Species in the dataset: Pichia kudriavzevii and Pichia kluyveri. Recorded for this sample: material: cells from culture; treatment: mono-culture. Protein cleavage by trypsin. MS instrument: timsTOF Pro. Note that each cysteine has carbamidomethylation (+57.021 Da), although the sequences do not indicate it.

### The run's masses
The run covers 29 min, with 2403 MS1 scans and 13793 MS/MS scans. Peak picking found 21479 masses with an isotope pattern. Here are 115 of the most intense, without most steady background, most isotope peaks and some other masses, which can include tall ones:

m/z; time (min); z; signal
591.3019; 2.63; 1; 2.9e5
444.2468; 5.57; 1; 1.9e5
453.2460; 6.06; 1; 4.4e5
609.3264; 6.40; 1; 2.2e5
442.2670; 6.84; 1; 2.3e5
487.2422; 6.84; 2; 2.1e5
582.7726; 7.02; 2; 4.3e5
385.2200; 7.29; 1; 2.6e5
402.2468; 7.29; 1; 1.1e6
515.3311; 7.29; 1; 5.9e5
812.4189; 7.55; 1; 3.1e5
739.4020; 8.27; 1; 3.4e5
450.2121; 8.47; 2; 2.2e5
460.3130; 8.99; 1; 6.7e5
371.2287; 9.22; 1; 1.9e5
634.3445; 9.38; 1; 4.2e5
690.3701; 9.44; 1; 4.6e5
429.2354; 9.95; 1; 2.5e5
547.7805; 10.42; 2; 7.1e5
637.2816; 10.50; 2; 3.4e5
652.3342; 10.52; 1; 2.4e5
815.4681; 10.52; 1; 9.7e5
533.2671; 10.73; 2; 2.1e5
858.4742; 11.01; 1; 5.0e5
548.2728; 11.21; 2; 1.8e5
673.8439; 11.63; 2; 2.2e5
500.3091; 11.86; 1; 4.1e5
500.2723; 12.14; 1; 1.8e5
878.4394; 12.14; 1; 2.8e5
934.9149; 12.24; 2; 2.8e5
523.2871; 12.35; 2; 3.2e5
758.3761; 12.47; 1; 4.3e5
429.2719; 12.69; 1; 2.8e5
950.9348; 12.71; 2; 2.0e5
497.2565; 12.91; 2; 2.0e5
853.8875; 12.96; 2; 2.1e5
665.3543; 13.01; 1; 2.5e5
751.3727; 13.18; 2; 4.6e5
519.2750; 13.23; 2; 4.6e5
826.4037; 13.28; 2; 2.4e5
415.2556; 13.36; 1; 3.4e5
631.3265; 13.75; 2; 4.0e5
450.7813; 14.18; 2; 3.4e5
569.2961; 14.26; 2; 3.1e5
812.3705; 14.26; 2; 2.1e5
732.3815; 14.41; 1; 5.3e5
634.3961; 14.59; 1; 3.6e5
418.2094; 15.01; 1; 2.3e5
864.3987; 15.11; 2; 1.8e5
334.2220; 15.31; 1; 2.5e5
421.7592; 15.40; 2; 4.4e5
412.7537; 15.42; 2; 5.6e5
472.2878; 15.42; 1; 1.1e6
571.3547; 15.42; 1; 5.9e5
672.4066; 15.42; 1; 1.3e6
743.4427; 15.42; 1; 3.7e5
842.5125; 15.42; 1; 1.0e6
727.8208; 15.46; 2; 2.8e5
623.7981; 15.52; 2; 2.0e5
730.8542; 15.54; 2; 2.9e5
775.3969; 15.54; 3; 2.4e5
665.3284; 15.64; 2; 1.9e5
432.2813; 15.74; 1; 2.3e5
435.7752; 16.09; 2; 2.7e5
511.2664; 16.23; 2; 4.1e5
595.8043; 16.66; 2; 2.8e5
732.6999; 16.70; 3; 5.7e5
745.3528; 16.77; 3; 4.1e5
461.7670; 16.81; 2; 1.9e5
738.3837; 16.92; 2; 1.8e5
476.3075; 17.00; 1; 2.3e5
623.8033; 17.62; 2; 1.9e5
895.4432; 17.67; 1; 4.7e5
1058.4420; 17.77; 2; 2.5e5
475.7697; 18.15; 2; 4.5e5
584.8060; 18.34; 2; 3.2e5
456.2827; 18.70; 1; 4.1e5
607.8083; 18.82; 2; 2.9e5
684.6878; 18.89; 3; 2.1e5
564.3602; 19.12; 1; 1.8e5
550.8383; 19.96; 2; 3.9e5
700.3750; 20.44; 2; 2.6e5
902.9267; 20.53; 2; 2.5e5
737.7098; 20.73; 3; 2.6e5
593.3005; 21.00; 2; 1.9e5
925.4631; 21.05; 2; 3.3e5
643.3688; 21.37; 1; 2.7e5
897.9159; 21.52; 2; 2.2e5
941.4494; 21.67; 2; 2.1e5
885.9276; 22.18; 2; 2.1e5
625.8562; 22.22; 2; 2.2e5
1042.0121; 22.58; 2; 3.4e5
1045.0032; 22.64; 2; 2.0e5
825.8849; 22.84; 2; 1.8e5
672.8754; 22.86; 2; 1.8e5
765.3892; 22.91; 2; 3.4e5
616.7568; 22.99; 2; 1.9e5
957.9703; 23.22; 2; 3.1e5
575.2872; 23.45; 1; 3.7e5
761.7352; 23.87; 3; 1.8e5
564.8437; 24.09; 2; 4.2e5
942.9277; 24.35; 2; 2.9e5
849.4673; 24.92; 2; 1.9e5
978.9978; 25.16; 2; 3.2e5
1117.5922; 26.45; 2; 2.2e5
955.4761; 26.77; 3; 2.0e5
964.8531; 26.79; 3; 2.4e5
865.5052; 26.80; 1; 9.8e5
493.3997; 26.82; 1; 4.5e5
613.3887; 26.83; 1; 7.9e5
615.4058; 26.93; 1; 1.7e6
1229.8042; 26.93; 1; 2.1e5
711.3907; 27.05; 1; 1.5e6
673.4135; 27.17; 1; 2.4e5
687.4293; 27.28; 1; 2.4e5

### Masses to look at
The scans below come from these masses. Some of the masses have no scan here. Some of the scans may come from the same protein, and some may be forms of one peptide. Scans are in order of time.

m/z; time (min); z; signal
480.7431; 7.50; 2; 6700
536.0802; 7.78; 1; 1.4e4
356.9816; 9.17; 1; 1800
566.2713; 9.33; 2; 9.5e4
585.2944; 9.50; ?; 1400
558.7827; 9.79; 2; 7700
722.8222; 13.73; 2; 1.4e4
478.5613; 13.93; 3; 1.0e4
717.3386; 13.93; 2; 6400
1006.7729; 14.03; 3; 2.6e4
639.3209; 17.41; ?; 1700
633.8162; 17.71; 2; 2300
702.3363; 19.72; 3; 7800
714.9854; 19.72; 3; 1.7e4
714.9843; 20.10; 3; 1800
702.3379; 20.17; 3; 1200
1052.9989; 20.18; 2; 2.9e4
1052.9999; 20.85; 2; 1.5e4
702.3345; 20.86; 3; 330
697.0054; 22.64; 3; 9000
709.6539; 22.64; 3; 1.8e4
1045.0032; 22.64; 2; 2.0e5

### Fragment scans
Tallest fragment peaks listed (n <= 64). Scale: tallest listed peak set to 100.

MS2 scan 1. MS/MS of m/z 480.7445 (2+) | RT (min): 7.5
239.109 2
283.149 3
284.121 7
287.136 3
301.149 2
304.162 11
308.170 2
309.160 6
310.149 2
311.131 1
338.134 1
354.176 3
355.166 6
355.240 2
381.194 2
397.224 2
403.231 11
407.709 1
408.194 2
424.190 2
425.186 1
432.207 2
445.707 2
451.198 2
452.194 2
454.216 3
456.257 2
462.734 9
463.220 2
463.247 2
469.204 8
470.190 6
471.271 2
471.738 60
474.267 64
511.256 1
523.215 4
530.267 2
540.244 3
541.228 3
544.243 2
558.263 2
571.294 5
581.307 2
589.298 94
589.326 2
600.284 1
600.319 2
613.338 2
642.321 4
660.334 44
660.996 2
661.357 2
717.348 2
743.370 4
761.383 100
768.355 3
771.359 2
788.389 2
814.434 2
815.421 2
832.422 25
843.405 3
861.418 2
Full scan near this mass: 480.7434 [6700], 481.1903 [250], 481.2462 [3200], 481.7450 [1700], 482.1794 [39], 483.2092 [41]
Top candidate: QATADAVER (very high, 99%)
From: 12 kDa heat shock protein (C5L36_0A08980, A0A2U9QZ75)
What each peak is:
761.383 → y7
589.298 → y5
474.267 → y4
471.738 → precursor-H2O 2+
660.334 → y6
832.422 → y8
403.231 → y3
304.162 → y2
469.204 → b5-H2O
284.121 → b3-NH3
470.190 → b5-NH3
355.166 → b4-NH3
571.294 → y5-H2O
642.321 → y6-H2O
743.370 → y7-H2O
541.228 → b6-NH3
287.136 → y2-NH3
540.244 → b6-H2O
768.355 → b8-H2O
354.176 → b4-H2O
381.194 → y7 2+
301.149 → b3
456.257 → y4-H2O
408.194 → y8-NH3 2+
407.709 → y8-H2O 2+

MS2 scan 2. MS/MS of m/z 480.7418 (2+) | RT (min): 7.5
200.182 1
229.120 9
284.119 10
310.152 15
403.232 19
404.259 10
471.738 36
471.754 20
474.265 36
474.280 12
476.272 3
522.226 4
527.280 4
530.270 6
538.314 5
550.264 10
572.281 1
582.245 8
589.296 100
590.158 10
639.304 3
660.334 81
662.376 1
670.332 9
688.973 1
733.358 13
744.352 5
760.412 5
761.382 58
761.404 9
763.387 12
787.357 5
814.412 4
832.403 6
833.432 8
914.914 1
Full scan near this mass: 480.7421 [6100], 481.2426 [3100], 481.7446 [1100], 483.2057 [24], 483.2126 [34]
Same precursor as scan 1 and at about the same time. The peaks in common include scan 1's y3, y4, y5, y6 and y7.
Top candidate: QATADAVER (very high, 99%)
From: 12 kDa heat shock protein (C5L36_0A08980, A0A2U9QZ75)
What each peak is:
589.296 → y5
660.334 → y6
761.382 → y7
471.738 → precursor-H2O 2+
474.265 → y4
403.232 → y3
229.120 → int. VE
744.352 → y7-NH3
814.412 → y8-H2O

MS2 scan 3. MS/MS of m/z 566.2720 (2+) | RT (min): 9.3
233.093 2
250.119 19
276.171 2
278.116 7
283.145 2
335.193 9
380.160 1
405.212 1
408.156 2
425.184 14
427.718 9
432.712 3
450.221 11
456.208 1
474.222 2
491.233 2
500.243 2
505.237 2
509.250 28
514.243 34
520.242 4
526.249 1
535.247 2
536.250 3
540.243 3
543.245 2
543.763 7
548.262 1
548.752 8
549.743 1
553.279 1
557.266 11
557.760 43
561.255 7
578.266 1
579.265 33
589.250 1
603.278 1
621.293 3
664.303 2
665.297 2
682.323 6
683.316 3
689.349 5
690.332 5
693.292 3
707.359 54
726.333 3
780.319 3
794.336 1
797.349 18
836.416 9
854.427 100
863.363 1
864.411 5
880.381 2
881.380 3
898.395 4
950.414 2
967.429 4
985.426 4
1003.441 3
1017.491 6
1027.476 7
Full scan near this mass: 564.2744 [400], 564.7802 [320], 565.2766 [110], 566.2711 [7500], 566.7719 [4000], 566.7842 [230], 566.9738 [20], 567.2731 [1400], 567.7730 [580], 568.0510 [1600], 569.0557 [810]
Top candidate: NYFKEDTSK (very high, 99%)
From: chitinase (JL09_g2767, A0A099P1F8)
What each peak is:
854.427 → y7
707.359 → y6
557.760 → precursor-NH3 2+
579.265 → y5
509.250 → y8 2+
250.119 → a2
797.349 → b6
425.184 → b3
557.266 → precursor-H2O 2+
450.221 → y4
335.193 → y3
427.718 → y7 2+
836.416 → y7-H2O
561.255 → y5-H2O
278.116 → b2
1017.491 → y8
682.323 → b5
690.332 → y6-NH3
689.349 → y6-H2O
898.395 → b7
985.426 → b8
520.242 → int. FKED
780.319 → b6-NH3
536.250 → b4-NH3
474.222 → int. KEDT
276.171 → int. FK
665.297 → b5-NH3
500.243 → y8-H2O 2+
408.156 → b3-NH3
880.381 → b7-H2O
553.279 → b4
405.212 → int. FKE

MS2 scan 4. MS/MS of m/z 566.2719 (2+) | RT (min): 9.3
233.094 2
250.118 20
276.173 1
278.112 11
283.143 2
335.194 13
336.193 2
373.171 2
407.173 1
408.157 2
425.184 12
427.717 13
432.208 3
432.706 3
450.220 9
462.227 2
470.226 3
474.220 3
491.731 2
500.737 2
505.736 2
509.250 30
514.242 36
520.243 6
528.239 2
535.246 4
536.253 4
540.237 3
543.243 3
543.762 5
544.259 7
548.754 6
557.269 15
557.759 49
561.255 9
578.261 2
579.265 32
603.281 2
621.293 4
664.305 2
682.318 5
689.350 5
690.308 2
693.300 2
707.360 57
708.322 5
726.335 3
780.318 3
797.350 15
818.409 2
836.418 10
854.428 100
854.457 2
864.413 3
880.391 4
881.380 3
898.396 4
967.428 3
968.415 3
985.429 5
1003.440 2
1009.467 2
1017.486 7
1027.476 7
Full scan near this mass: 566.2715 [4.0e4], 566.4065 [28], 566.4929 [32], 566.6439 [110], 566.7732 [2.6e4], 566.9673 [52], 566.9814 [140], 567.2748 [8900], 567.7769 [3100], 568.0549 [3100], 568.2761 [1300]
The same precursor as scan 3 and at about the same time. Recurring here: that scan's y3, y4, y5, y6, y7, y7 2+, y8 and y8 2+.
Top candidate: NYFKEDTSK (very high, 99%)
From: chitinase (JL09_g2767, A0A099P1F8)
What each peak is:
854.428 → y7
707.360 → y6
557.759 → precursor-NH3 2+
579.265 → y5
509.250 → y8 2+
250.118 → a2
557.269 → precursor-H2O 2+
797.350 → b6
335.194 → y3
427.717 → y7 2+
425.184 → b3
278.112 → b2
836.418 → y7-H2O
561.255 → y5-H2O
450.220 → y4
1017.486 → y8
520.243 → int. FKED
985.429 → b8
689.350 → y6-H2O
682.318 → b5
536.253 → b4-NH3
898.396 → b7
880.391 → b7-H2O
474.220 → int. KEDT
780.318 → b6-NH3
432.208 → y4-H2O
967.428 → b8-H2O
881.380 → b7-NH3
664.305 → b5-H2O
500.737 → y8-NH3 2+
408.157 → b3-NH3
373.171 → int. KED
276.173 → int. FK
407.173 → b3-H2O

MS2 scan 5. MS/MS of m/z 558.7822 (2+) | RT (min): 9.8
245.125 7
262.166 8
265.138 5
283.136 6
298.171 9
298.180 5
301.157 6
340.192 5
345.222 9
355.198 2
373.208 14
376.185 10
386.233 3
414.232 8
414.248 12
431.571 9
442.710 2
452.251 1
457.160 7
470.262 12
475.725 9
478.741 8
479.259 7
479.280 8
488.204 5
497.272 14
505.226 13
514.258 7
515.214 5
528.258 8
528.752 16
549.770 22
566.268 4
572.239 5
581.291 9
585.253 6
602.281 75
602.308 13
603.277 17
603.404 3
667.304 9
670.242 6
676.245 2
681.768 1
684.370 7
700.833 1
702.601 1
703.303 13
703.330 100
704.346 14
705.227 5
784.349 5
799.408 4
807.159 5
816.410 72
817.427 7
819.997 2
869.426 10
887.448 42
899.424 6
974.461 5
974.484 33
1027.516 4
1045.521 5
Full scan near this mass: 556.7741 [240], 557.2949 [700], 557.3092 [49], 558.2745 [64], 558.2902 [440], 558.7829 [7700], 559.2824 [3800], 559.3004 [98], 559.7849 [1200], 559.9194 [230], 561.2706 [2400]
Top candidate: AASALTPEDNK (very high, 99%)
From: 12 kDa heat shock protein (C5L36_0A08980, A0A2U9QZ75)
What each peak is:
703.330 → y6
602.281 → y5
816.410 → y7
887.448 → y8
974.484 → y9
497.272 → b6-H2O
373.208 → int. SALT
505.226 → y4
376.185 → y3
414.232 → b5
478.741 → y9-H2O 2+
514.258 → y10-H2O 2+
585.253 → y5-NH3
488.204 → y4-NH3
1045.521 → y10
1027.516 → y10-H2O

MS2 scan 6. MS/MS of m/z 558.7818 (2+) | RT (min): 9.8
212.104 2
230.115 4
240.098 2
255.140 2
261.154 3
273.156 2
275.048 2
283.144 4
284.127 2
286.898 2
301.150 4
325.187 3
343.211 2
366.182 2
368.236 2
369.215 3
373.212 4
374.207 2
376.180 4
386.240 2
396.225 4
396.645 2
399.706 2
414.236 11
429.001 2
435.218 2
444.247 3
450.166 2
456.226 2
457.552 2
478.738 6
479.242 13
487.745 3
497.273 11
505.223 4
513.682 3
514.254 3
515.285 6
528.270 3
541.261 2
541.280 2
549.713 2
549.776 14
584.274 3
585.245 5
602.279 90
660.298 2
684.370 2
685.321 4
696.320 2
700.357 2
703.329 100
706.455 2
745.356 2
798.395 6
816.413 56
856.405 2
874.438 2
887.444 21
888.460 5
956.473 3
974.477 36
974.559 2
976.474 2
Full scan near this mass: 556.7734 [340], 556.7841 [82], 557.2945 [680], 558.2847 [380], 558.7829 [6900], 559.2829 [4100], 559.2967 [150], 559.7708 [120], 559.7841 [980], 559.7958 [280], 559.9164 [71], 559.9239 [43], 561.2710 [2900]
Same precursor as scan 5 and at about the same time. Recurring here: scan 5's b5, y3, y4, y5, y6, y7, y8 and y9.
Top candidate: AASALTPEDNK (very high, 99%)
From: 12 kDa heat shock protein (C5L36_0A08980, A0A2U9QZ75)
What each peak is:
703.329 → y6
602.279 → y5
816.413 → y7
974.477 → y9
887.444 → y8
549.776 → precursor-H2O 2+
414.236 → b5
497.273 → b6-H2O
515.285 → b6
478.738 → y9-H2O 2+
798.395 → y7-H2O
585.245 → y5-NH3
301.150 → b4
376.180 → y3
283.144 → b4-H2O
230.115 → b3
505.223 → y4
396.225 → b5-H2O
685.321 → y6-H2O
514.254 → y10-H2O 2+
261.154 → y2
487.745 → y9 2+
584.274 → y5-H2O
956.473 → y9-H2O
386.240 → a5
856.405 → b9
212.104 → b3-H2O
435.218 → y8-H2O 2+
273.156 → a4
399.706 → y7-H2O 2+

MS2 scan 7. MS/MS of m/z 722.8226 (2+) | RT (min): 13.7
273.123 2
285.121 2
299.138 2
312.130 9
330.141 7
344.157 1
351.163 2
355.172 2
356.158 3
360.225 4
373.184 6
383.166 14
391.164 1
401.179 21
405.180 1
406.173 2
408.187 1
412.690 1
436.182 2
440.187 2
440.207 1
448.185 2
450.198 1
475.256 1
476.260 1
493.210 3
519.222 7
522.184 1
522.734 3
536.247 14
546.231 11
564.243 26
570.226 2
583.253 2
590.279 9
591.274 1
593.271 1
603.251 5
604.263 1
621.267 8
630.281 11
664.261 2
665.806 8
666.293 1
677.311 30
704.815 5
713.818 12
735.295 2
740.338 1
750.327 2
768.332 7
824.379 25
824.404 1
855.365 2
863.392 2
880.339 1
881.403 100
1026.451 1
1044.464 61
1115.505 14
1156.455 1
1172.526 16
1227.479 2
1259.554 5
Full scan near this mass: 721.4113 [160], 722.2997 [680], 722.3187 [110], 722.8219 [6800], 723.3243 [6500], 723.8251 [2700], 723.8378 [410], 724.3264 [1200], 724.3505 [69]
Top candidate: GGASGAYGFSDDAAAK (very high, 99%)
From: chitinase (JL09_g2767, A0A099P1F8)
What each peak is:
881.403 → y9
1044.464 → y10
677.311 → y7
564.243 → b7
824.379 → y8
401.179 → b6
1172.526 → y12
383.166 → b6-H2O
1115.505 → y11
536.247 → a7
713.818 → precursor-H2O 2+
630.281 → y13 2+
546.231 → b7-H2O
590.279 → y6
312.130 → b5-H2O
665.806 → y14 2+
621.267 → b8
768.332 → b9
330.141 → b5
373.184 → a6
603.251 → b8-H2O
1259.554 → y13
360.225 → y4
522.734 → y10 2+
863.392 → y9-H2O
273.123 → b4
750.327 → b9-H2O
855.365 → b10
1026.451 → y10-H2O
475.256 → y5
412.690 → y8 2+
593.271 → a8
740.338 → a9
1156.455 → b13

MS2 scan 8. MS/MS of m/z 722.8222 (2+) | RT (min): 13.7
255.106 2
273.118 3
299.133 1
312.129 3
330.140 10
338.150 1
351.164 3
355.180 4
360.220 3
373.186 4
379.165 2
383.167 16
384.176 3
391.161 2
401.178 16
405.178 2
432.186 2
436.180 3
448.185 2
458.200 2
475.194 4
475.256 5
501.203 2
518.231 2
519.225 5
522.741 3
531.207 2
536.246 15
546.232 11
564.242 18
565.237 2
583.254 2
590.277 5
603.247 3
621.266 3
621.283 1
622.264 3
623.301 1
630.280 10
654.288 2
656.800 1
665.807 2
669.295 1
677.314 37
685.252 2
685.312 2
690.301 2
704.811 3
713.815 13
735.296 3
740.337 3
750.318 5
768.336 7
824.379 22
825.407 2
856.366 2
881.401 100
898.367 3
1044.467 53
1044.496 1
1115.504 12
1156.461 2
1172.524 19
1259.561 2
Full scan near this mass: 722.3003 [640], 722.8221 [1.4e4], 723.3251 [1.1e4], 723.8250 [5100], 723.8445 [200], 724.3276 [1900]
The same precursor as scan 7 and at about the same time. Shared peaks include scan 7's y9, y10, y10 2+, y11, y12, y13, y13 2+ and y14 2+.
Top candidate: GGASGAYGFSDDAAAK (very high, 99%)
From: chitinase (JL09_g2767, A0A099P1F8)
What each peak is:
881.401 → y9
1044.467 → y10
677.314 → y7
824.379 → y8
1172.524 → y12
564.242 → b7
383.167 → b6-H2O
401.178 → b6
536.246 → a7
713.815 → precursor-H2O 2+
1115.504 → y11
546.232 → b7-H2O
330.140 → b5
630.280 → y13 2+
768.336 → b9
590.277 → y6
475.256 → y5
750.318 → b9-H2O
373.186 → a6
522.741 → y10 2+
740.337 → a9
603.247 → b8-H2O
273.118 → b4
312.129 → b5-H2O
360.220 → y4
621.266 → b8
665.807 → y14 2+
685.312 → y15-H2O 2+
1259.561 → y13
255.106 → b4-H2O
1156.461 → b13
379.165 → int. SGAY
621.283 → y13-H2O 2+
656.800 → y14-H2O 2+

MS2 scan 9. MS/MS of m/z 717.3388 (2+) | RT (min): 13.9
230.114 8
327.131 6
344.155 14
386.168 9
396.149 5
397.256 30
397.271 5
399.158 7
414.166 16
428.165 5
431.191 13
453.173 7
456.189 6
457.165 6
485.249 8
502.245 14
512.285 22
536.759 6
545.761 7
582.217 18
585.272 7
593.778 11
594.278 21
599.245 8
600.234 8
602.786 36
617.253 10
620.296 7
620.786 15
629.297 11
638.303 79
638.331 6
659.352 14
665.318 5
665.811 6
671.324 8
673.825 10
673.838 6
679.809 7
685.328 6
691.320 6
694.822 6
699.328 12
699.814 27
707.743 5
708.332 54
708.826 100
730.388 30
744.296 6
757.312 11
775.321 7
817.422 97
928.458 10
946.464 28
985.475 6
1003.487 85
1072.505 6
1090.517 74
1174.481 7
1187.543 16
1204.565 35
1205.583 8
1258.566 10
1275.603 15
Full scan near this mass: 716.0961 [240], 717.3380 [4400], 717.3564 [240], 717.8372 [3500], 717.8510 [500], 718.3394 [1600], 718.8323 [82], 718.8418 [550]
Top candidate: SAANSGESAFDHLK (very high, 99%)
From: 12 kDa heat shock protein (C5L36_0A08980, A0A2U9QZ75)
What each peak is:
708.826 → precursor-NH3 2+
817.422 → y7
1003.487 → y9
638.303 → y12 2+
1090.517 → y10
708.332 → precursor-H2O 2+
602.786 → y11 2+
1204.565 → y11
730.388 → y6
397.256 → y3
946.464 → y8
512.285 → y4
594.278 → y11-NH3 2+
1187.543 → y11-NH3
414.166 → b5-NH3
1275.603 → y12
659.352 → y5
502.245 → y9 2+
344.155 → b4
431.191 → b5
593.778 → y11-H2O 2+
757.312 → b9-H2O
629.297 → y12-H2O 2+
928.458 → y8-H2O
617.253 → b7
673.825 → y13 2+
1258.566 → y12-NH3
600.234 → b7-NH3
230.114 → b3
599.245 → b7-H2O
545.761 → y10 2+
1174.481 → b12
775.321 → b9
985.475 → y9-H2O
327.131 → b4-NH3
1072.505 → y10-H2O
536.759 → y10-H2O 2+
665.318 → y13-NH3 2+

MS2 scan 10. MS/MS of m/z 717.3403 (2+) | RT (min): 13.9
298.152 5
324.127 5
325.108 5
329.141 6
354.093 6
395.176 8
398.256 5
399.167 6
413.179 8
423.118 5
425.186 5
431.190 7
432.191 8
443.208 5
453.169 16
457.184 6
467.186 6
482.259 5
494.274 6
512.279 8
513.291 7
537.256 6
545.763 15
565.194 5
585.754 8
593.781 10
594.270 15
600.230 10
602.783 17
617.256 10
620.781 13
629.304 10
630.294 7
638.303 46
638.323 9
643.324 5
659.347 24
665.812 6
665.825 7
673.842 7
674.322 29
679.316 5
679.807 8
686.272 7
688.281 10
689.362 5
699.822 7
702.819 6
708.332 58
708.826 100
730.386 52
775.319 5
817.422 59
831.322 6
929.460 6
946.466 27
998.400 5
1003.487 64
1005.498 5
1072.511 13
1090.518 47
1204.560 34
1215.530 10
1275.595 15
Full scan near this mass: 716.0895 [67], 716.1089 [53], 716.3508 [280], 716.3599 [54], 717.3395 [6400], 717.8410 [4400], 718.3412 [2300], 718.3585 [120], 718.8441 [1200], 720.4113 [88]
Same precursor as scan 9 and at about the same time. Shared peaks include scan 9's y8, y9, y10, y10 2+, y11, y11 2+, y12 and y12 2+.
Top candidate: SAANSGESAFDHLK (very high, 99%)
From: 12 kDa heat shock protein (C5L36_0A08980, A0A2U9QZ75)
What each peak is:
708.826 → precursor-NH3 2+
1003.487 → y9
817.422 → y7
708.332 → precursor-H2O 2+
730.386 → y6
1090.518 → y10
638.303 → y12 2+
1204.560 → y11
946.466 → y8
659.347 → y5
602.783 → y11 2+
594.270 → y11-NH3 2+
545.763 → y10 2+
1275.595 → y12
1072.511 → y10-H2O
617.256 → b7
600.230 → b7-NH3
593.781 → y11-H2O 2+
629.304 → y12-H2O 2+
512.279 → y4
413.179 → b5-H2O
686.272 → b8-H2O
431.190 → b5
494.274 → y4-H2O
537.256 → y10-NH3 2+
775.319 → b9

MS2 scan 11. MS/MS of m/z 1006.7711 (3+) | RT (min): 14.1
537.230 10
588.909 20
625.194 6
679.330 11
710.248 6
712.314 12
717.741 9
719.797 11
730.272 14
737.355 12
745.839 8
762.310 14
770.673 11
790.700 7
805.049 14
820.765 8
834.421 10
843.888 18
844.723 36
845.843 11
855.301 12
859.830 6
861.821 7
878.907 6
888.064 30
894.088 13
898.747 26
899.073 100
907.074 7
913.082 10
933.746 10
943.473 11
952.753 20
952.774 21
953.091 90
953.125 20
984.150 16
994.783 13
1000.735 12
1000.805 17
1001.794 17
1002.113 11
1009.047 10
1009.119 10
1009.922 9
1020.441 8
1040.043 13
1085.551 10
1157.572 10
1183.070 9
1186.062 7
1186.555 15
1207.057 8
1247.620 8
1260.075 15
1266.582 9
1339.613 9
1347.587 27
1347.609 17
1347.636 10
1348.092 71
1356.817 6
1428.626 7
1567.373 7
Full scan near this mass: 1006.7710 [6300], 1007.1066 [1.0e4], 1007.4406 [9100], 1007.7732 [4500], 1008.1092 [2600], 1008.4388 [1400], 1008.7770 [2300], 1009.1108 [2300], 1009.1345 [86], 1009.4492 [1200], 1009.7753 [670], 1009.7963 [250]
Top candidate: not identified

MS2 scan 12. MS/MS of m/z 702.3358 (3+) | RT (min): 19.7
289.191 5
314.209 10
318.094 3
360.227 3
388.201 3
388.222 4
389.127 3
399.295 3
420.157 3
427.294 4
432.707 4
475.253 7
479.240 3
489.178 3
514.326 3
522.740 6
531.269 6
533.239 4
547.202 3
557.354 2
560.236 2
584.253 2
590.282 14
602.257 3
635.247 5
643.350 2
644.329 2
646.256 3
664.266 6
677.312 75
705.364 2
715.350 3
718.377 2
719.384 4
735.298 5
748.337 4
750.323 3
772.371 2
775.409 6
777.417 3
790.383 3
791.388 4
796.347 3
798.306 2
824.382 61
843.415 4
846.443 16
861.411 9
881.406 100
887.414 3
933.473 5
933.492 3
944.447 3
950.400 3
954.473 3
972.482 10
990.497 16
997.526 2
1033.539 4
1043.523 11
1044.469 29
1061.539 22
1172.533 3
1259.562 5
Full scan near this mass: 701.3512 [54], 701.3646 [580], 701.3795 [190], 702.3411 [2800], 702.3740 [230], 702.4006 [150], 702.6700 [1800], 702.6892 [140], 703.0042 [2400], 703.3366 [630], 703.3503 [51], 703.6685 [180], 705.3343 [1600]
Relative to scan 7, this peptide measures about 660.35 Da heavier. Recurring here: scan 7's y6, y7, y8, y9, y10, y10 2+, y12 and y13. Shifted by that mass: that scan's b4 to 933.473 (b10 here), b5 to 990.497 (b11 here), b6 to 1061.539 (b12 here).
Top candidate: TVLLSM[Oxidation]GGASGAYGFSDDAAAK (very high, 99%)
From: chitinase (JL09_g2767, A0A099P1F8)
What each peak is:
881.406 → y9
677.312 → y7
824.382 → y8
1044.469 → y10
1061.539 → b12
846.443 → b9
990.497 → b11
590.282 → y6
1043.523 → b12-H2O
314.209 → b3
972.482 → b11-H2O
475.253 → y5
775.409 → b8
522.740 → y10 2+
933.473 → b10
289.191 → y3
1259.562 → y13
1033.539 → a12
427.294 → b4
318.094 → int. SDD
1172.533 → y12
360.227 → y4
514.326 → b5
796.347 → y17 2+
643.350 → b6-H2O
718.377 → b7

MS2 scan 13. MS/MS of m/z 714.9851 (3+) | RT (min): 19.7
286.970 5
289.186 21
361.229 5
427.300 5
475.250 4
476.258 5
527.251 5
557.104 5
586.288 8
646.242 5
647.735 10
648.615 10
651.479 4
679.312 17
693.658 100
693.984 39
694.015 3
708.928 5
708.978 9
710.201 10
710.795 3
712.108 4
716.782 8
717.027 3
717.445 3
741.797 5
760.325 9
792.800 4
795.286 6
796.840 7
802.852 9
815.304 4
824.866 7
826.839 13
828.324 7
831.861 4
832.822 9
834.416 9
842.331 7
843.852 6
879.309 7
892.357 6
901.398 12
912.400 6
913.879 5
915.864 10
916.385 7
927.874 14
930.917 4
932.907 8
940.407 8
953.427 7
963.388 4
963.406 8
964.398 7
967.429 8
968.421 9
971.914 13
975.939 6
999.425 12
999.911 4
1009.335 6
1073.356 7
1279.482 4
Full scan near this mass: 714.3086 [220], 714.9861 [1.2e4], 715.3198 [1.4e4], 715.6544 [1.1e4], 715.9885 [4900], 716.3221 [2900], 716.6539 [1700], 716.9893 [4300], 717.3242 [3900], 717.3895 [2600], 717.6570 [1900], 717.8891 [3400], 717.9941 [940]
Top candidate: TVLLSM[Oxidation]GGASGAYGFSDDAAAK, carrying a calcium ion in place of two protons (+37.947 Da) at an undetermined site (very low, 35%)
From: chitinase (JL09_g2767, A0A099P1F8), if the peptide is right
What each peak is:
289.186 → y3
971.914 → y20 2+
708.978 → precursor-H2O 3+
963.406 → y20-NH3 2+
741.797 → y16 2+
475.250 → y5
815.304 → y17 2+
1279.482 → y13-H2O

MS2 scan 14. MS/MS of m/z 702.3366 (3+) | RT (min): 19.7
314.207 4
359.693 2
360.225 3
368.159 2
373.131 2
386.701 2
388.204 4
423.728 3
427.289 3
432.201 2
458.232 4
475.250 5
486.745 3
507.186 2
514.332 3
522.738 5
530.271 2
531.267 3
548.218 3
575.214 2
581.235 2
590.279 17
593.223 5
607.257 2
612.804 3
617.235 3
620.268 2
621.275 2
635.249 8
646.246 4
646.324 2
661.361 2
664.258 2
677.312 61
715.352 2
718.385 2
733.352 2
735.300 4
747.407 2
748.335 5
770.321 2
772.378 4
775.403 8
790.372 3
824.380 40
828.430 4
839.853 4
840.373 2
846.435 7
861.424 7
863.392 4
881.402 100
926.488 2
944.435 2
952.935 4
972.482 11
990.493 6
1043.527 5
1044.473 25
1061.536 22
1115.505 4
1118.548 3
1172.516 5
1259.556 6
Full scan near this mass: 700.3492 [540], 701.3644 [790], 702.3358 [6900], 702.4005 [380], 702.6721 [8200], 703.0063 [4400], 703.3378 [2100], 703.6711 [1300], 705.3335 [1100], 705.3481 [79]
The same precursor as scan 12 and at about the same time. Shared peaks include that scan's y6, y7, y8, y9, y10, y10 2+, y12 and y13.
Top candidate: TVLLSM[Oxidation]GGASGAYGFSDDAAAK (very high, 99%)
From: chitinase (JL09_g2767, A0A099P1F8)
What each peak is:
881.402 → y9
677.312 → y7
824.380 → y8
1044.473 → y10
1061.536 → b12
590.279 → y6
972.482 → b11-H2O
775.403 → b8
846.435 → b9
990.493 → b11
1259.556 → y13
522.738 → y10 2+
1172.516 → y12
1043.527 → b12-H2O
475.250 → y5
828.430 → b9-H2O
863.392 → y9-H2O
314.207 → b3
1115.505 → y11
952.935 → y20 2+
839.853 → y18 2+
458.232 → y5-NH3
427.289 → b4
514.332 → b5
360.225 → y4
718.385 → b7
432.201 → y9-H2O 2+
621.275 → y13-H2O 2+
747.407 → a8
944.435 → y20-NH3 2+
368.159 → int. YGF
661.361 → b6

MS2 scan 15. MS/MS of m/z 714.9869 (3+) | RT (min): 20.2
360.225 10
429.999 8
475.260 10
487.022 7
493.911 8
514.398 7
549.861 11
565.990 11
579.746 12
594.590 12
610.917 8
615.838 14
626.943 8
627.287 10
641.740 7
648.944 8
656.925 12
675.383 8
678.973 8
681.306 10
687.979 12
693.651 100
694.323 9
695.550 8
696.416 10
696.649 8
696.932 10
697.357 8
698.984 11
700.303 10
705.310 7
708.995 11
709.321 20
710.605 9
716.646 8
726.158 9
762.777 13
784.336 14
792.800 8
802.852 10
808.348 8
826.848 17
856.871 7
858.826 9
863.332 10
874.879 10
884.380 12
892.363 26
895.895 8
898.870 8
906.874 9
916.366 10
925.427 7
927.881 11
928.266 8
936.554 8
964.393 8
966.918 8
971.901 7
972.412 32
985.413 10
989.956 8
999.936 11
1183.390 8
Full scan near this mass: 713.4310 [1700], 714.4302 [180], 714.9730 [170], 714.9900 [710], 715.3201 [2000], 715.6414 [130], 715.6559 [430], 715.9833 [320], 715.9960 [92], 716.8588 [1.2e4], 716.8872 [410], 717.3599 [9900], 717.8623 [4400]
Top candidate: unknown

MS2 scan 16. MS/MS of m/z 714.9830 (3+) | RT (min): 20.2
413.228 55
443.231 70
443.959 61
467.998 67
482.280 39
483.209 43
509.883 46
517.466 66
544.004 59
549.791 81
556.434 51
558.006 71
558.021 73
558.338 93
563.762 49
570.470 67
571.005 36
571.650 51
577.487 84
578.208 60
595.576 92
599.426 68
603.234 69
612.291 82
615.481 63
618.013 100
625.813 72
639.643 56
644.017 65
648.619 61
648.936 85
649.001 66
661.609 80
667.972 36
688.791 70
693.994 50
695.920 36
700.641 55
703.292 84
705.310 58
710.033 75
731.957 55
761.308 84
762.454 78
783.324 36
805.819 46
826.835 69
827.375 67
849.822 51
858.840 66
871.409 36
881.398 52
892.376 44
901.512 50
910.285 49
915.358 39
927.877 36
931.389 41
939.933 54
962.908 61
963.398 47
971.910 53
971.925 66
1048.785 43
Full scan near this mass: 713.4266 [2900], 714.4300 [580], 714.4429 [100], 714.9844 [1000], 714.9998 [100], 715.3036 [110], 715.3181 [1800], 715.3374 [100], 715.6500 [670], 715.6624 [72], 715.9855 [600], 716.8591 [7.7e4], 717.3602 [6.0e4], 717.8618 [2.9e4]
Top candidate: TVLLSM[Oxidation]GGASGAYGFSDDAAAK and a calcium ion in place of two protons (+37.947 Da), position not fixed by the fragments (low, 40%)
From: chitinase (JL09_g2767, A0A099P1F8), if the peptide is right
What each peak is:
826.835 → y18-CH4SO 2+
858.840 → y18 2+
962.908 → y20-H2O 2+
971.910 → y20 2+
849.822 → y18-H2O 2+
963.398 → y20-NH3 2+
915.358 → y19 2+

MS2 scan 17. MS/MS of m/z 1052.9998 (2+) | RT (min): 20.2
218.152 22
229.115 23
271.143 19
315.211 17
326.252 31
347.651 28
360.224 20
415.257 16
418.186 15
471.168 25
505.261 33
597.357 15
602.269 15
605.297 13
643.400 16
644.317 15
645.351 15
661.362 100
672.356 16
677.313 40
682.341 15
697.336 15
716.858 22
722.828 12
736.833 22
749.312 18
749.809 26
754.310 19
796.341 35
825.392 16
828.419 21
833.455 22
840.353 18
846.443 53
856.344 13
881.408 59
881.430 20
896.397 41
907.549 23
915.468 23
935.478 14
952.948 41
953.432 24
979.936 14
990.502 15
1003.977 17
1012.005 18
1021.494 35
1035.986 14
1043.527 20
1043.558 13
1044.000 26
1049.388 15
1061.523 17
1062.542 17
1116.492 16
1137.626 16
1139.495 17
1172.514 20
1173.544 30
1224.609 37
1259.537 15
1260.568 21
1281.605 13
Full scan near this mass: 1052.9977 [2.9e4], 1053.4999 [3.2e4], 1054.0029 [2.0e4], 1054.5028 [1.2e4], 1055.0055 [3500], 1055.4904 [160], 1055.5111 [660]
The same neutral mass as scan 12, in a different charge state and at about the same time. The peaks in common include that scan's b11, b12, y4, y7, y9, y12, y13 and y17 2+.
Top candidate: TVLLSM[Oxidation]GGASGAYGFSDDAAAK (very high, 99%)
From: chitinase (JL09_g2767, A0A099P1F8)
What each peak is:
661.362 → b6
881.408 → y9
846.443 → b9
952.948 → y20 2+
896.397 → y19 2+
677.313 → y7
1224.609 → b13
796.341 → y17 2+
1044.000 → precursor-H2O 2+
915.468 → b10-H2O
218.152 → y2
828.419 → b9-H2O
1172.514 → y12
360.224 → y4
1043.527 → b12-H2O
1061.523 → b12
990.502 → b11
1259.537 → y13
1281.605 → b14
722.828 → y16 2+

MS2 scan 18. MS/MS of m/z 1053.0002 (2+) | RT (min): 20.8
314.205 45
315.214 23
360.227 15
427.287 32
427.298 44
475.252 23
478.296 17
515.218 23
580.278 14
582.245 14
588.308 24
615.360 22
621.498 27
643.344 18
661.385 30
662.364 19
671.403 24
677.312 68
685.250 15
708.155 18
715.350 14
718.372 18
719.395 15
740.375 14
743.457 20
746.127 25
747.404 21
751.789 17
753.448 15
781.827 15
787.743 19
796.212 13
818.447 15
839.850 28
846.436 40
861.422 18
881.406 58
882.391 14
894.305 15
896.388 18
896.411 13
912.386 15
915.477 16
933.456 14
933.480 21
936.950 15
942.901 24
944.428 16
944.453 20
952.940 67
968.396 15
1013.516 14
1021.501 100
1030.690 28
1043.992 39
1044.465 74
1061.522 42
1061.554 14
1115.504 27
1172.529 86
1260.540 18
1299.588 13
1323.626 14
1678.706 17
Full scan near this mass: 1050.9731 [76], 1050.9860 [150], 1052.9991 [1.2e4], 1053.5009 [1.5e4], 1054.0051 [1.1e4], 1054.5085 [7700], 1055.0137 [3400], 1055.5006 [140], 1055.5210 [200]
The same neutral mass as scan 12, in a different charge state. Recurring here: that scan's b10, b12, y4, y5, y7, y9, y10 and y12.
Top candidate: TVLLSM[Oxidation]GGASGAYGFSDDAAAK (very high, 99%)
From: chitinase (JL09_g2767, A0A099P1F8)
What each peak is:
1172.529 → y12
1044.465 → y10
677.312 → y7
952.940 → y20 2+
881.406 → y9
314.205 → b3
1061.522 → b12
846.436 → b9
1043.992 → precursor-H2O 2+
427.287 → b4
839.850 → y18 2+
1115.504 → y11
475.252 → y5
933.480 → b10
896.388 → y19 2+
643.344 → b6-H2O
718.372 → b7
1678.706 → y18
915.477 → b10-H2O
944.428 → y20-NH3 2+
818.447 → a9
360.227 → y4

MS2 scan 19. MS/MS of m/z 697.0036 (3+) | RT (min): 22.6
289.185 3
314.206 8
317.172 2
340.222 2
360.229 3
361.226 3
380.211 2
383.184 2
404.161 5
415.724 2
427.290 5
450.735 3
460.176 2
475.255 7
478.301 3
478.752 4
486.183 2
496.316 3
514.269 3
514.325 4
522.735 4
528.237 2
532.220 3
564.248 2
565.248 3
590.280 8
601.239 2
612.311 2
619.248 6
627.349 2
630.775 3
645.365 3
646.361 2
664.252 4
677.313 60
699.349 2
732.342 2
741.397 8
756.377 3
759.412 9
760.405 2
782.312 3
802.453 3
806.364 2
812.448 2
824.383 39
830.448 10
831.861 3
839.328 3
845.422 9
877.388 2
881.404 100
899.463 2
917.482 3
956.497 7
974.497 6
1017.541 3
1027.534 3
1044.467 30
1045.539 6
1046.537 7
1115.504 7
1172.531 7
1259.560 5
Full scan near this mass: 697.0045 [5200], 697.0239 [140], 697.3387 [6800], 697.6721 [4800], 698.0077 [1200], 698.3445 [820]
Against scan 17, this peptide measures about 16.00 Da lighter. The peaks in common include that scan's y4, y7, y9, y12 and y13. Moved by the same mass: scan 17's b6 to 645.365, b9 to 830.448, b11 to 974.497, b12 to 1045.539.
Top candidate: TVLLSMGGASGAYGFSDDAAAK (very high, 99%)
From: chitinase (JL09_g2767, A0A099P1F8)
What each peak is:
881.404 → y9
677.313 → y7
824.383 → y8
1044.467 → y10
830.448 → b9
759.412 → b8
314.206 → b3
741.397 → b8-H2O
590.280 → y6
1172.531 → y12
475.255 → y5
1046.537 → b12 M+1
956.497 → b11-H2O
1115.504 → y11
974.497 → b11
1045.539 → b12
1259.560 → y13
427.290 → b4
522.735 → y10 2+
514.325 → b5
917.482 → b10
496.316 → b5-H2O
1027.534 → b12-H2O
802.453 → a9
360.229 → y4
289.185 → y3
1017.541 → a12
645.365 → b6
831.861 → y18 2+
806.364 → y8-H2O
627.349 → b6-H2O
899.463 → b10-H2O

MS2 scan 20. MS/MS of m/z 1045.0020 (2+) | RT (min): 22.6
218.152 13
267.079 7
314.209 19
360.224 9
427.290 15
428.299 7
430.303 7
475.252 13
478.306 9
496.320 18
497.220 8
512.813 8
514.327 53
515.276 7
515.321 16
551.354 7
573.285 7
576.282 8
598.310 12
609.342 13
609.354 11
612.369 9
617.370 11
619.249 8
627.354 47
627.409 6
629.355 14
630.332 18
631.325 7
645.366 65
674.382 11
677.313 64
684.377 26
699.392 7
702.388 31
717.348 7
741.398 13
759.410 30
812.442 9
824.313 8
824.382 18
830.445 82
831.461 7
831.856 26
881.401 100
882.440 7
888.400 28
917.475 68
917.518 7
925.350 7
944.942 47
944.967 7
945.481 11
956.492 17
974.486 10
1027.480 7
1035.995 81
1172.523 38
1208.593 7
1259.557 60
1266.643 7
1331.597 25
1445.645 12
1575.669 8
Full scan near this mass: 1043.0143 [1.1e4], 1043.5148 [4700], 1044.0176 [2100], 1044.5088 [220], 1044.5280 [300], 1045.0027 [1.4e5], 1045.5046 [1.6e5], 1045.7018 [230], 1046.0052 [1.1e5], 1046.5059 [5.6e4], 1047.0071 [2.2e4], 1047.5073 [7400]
The same neutral mass as scan 19, in a different charge state and at about the same time. The peaks in common include scan 19's y4, y5, y7, y8, y9, y12, y13 and y18 2+.
Top candidate: TVLLSMGGASGAYGFSDDAAAK (very high, 99%)
From: chitinase (JL09_g2767, A0A099P1F8)
What each peak is:
881.401 → y9
830.445 → b9
1035.995 → precursor-H2O 2+
917.475 → b10
645.366 → b6
677.313 → y7
1259.557 → y13
514.327 → b5
944.942 → y20 2+
627.354 → b6-H2O
1172.523 → y12
702.388 → b7
759.410 → b8
888.400 → y19 2+
684.377 → b7-H2O
831.856 → y18 2+
314.209 → b3
496.320 → b5-H2O
824.382 → y8
956.492 → b11-H2O
427.290 → b4
218.152 → y2
741.398 → b8-H2O
475.252 → y5
617.370 → a6
974.486 → b11
360.224 → y4
812.442 → b9-H2O
1575.669 → y17
1208.593 → b13

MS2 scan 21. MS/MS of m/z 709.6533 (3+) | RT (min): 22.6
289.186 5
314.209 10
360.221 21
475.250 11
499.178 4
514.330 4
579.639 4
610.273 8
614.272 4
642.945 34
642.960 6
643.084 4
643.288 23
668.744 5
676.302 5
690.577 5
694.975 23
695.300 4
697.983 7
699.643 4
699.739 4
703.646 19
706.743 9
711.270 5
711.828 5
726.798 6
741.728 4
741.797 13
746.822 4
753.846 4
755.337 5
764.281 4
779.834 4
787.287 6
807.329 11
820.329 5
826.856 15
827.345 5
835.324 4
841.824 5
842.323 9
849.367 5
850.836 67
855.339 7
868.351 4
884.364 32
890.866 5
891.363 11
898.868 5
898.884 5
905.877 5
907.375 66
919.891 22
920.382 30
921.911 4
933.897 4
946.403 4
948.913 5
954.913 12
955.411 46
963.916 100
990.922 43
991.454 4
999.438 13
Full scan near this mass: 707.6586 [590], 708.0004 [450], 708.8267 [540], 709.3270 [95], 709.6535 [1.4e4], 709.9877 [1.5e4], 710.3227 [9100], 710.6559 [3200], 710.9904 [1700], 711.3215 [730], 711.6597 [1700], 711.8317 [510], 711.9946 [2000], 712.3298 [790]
Top candidate: TVLLSMGGASGAYGFSDDAAAK with a calcium ion in place of two protons (+37.947 Da); the site is not settled (very low, 30%)
From: chitinase (JL09_g2767, A0A099P1F8), if the peptide is right
What each peak is:
963.916 → y20 2+
850.836 → y18 2+
907.375 → y19 2+
955.411 → y20-NH3 2+
642.945 → y20 3+
360.221 → y4
703.646 → precursor-H2O 3+
741.797 → y16 2+
954.913 → y20-H2O 2+
475.250 → y5
807.329 → y17 2+
314.209 → b3
842.323 → y18-NH3 2+
898.868 → y19-NH3 2+
841.824 → y18-H2O 2+
289.186 → y3
514.330 → b5

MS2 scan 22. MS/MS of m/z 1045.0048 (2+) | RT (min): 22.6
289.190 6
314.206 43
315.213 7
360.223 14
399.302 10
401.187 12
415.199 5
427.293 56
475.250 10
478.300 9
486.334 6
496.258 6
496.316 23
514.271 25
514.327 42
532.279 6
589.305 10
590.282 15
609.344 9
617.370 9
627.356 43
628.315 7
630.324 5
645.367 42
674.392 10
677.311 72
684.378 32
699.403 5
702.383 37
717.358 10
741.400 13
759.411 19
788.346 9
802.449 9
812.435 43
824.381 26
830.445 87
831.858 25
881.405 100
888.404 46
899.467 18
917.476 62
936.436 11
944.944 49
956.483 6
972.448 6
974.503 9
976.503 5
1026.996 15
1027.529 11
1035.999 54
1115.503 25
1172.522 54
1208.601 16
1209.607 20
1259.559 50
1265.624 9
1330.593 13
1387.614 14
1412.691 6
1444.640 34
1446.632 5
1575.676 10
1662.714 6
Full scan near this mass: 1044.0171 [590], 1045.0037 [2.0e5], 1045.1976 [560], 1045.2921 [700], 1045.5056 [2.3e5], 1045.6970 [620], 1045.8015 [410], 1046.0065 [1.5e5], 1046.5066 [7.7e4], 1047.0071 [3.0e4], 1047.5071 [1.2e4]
Same precursor as scan 20 and at about the same time. Recurring here: scan 20's y8, y9, y12, y13, y17, y18 2+, y19 2+ and y20 2+.
Top candidate: TVLLSMGGASGAYGFSDDAAAK (very high, 99%)
From: chitinase (JL09_g2767, A0A099P1F8)
What each peak is:
881.405 → y9
830.445 → b9
677.311 → y7
917.476 → b10
427.293 → b4
1035.999 → precursor-H2O 2+
1172.522 → y12
1259.559 → y13
944.944 → y20 2+
888.404 → y19 2+
314.206 → b3
627.356 → b6-H2O
812.435 → b9-H2O
645.367 → b6
514.327 → b5
702.383 → b7
1444.640 → y16
684.378 → b7-H2O
824.381 → y8
831.858 → y18 2+
1115.503 → y11
496.316 → b5-H2O
1209.607 → b13 M+1
759.411 → b8
899.467 → b10-H2O
1208.601 → b13
590.282 → y6
360.223 → y4
1387.614 → y15
741.400 → b8-H2O
1330.593 → y14
936.436 → y20-NH3 2+
1027.529 → b12-H2O
674.392 → a7
1575.676 → y17
475.250 → y5
802.449 → a9
974.503 → b11
788.346 → y17 2+
1265.624 → b14
617.370 → a6
956.483 → b11-H2O
1412.691 → b15
289.190 → y3
1662.714 → y18

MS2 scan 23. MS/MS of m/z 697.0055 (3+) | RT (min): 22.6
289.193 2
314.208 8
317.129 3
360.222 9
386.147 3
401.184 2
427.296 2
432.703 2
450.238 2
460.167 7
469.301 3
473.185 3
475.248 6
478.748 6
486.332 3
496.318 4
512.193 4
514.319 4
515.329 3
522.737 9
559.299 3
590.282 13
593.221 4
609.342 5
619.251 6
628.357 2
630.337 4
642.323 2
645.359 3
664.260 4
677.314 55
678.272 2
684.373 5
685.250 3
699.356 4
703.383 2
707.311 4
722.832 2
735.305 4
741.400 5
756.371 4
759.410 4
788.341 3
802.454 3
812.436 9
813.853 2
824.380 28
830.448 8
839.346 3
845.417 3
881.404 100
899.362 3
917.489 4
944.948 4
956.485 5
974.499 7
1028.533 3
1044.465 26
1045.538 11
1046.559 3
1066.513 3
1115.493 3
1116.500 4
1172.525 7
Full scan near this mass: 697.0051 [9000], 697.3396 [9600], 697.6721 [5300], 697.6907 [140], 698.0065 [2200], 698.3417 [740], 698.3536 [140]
Same neutral mass as scan 22, in a different charge state and at about the same time. Shared peaks include scan 22's y6, y7, y8, y9, y11, y12, y17 2+ and y20 2+.
Top candidate: TVLLSMGGASGAYGFSDDAAAK (very high, 99%)
From: chitinase (JL09_g2767, A0A099P1F8)
What each peak is:
881.404 → y9
677.314 → y7
824.380 → y8
1044.465 → y10
590.282 → y6
1045.538 → b12
812.436 → b9-H2O
360.222 → y4
522.737 → y10 2+
314.208 → b3
830.448 → b9
1172.525 → y12
974.499 → b11
475.248 → y5
741.400 → b8-H2O
956.485 → b11-H2O
684.373 → b7-H2O
759.410 → b8
944.948 → y20 2+
514.319 → b5
917.489 → b10
1116.500 → y11 M+1
496.318 → b5-H2O
1115.493 → y11
645.359 → b6
802.454 → a9
486.332 → a5
788.341 → y17 2+
317.129 → int. MGGA
722.832 → y16 2+
427.296 → b4

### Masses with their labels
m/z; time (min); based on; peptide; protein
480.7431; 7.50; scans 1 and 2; QATADAVER; 12 kDa heat shock protein (A0A2U9QZ75)
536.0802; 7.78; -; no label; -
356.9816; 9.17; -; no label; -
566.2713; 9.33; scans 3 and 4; NYFKEDTSK; chitinase (A0A099P1F8)
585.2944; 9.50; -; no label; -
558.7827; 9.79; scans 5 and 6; AASALTPEDNK; 12 kDa heat shock protein (A0A2U9QZ75)
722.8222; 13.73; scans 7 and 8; GGASGAYGFSDDAAAK; chitinase (A0A099P1F8)
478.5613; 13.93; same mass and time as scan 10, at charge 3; SAANSGESAFDHLK; 12 kDa heat shock protein (A0A2U9QZ75)
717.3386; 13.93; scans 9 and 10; SAANSGESAFDHLK; 12 kDa heat shock protein (A0A2U9QZ75)
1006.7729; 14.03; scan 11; no label; -
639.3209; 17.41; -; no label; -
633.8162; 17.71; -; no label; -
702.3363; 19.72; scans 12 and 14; TVLLSM[Oxidation]GGASGAYGFSDDAAAK; chitinase (A0A099P1F8)
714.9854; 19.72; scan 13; TVLLSM[Oxidation]GGASGAYGFSDDAAAK with a calcium ion in place of two protons (+37.947 Da) (unlocalised) (only a guess); chitinase (A0A099P1F8), if the peptide is right
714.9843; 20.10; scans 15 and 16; TVLLSM[Oxidation]GGASGAYGFSDDAAAK and a calcium ion in place of two protons (+37.947 Da), position not fixed by the fragments (only a guess); chitinase (A0A099P1F8), if the peptide is right
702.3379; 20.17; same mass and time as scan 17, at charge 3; TVLLSM[Oxidation]GGASGAYGFSDDAAAK; chitinase (A0A099P1F8)
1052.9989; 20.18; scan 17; TVLLSM[Oxidation]GGASGAYGFSDDAAAK; chitinase (A0A099P1F8)
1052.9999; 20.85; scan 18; TVLLSM[Oxidation]GGASGAYGFSDDAAAK; chitinase (A0A099P1F8)
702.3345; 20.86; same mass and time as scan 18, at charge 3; TVLLSM[Oxidation]GGASGAYGFSDDAAAK; chitinase (A0A099P1F8)
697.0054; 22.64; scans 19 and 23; TVLLSMGGASGAYGFSDDAAAK; chitinase (A0A099P1F8)
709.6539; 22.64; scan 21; TVLLSMGGASGAYGFSDDAAAK and a calcium ion in place of two protons (+37.947 Da), position not fixed by the fragments (only a guess); chitinase (A0A099P1F8), if the peptide is right
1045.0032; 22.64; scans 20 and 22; TVLLSMGGASGAYGFSDDAAAK; chitinase (A0A099P1F8)

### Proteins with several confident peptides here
- Scans 1, 2, 5, 6, 9 and 10: 3 peptides of 12 kDa heat shock protein (C5L36_0A08980, A0A2U9QZ75). These scans cover residues 95-105 and 128-150 of its 168 residues.
- Scans 3, 4, 7, 8, 12, 14, 17, 18, 19, 20, 22 and 23: 3 peptides of chitinase (JL09_g2767, A0A099P1F8). These scans cover residues 99-120 and 171-179 of its 537 residues. Scans 13, 16 and 21 may belong here too.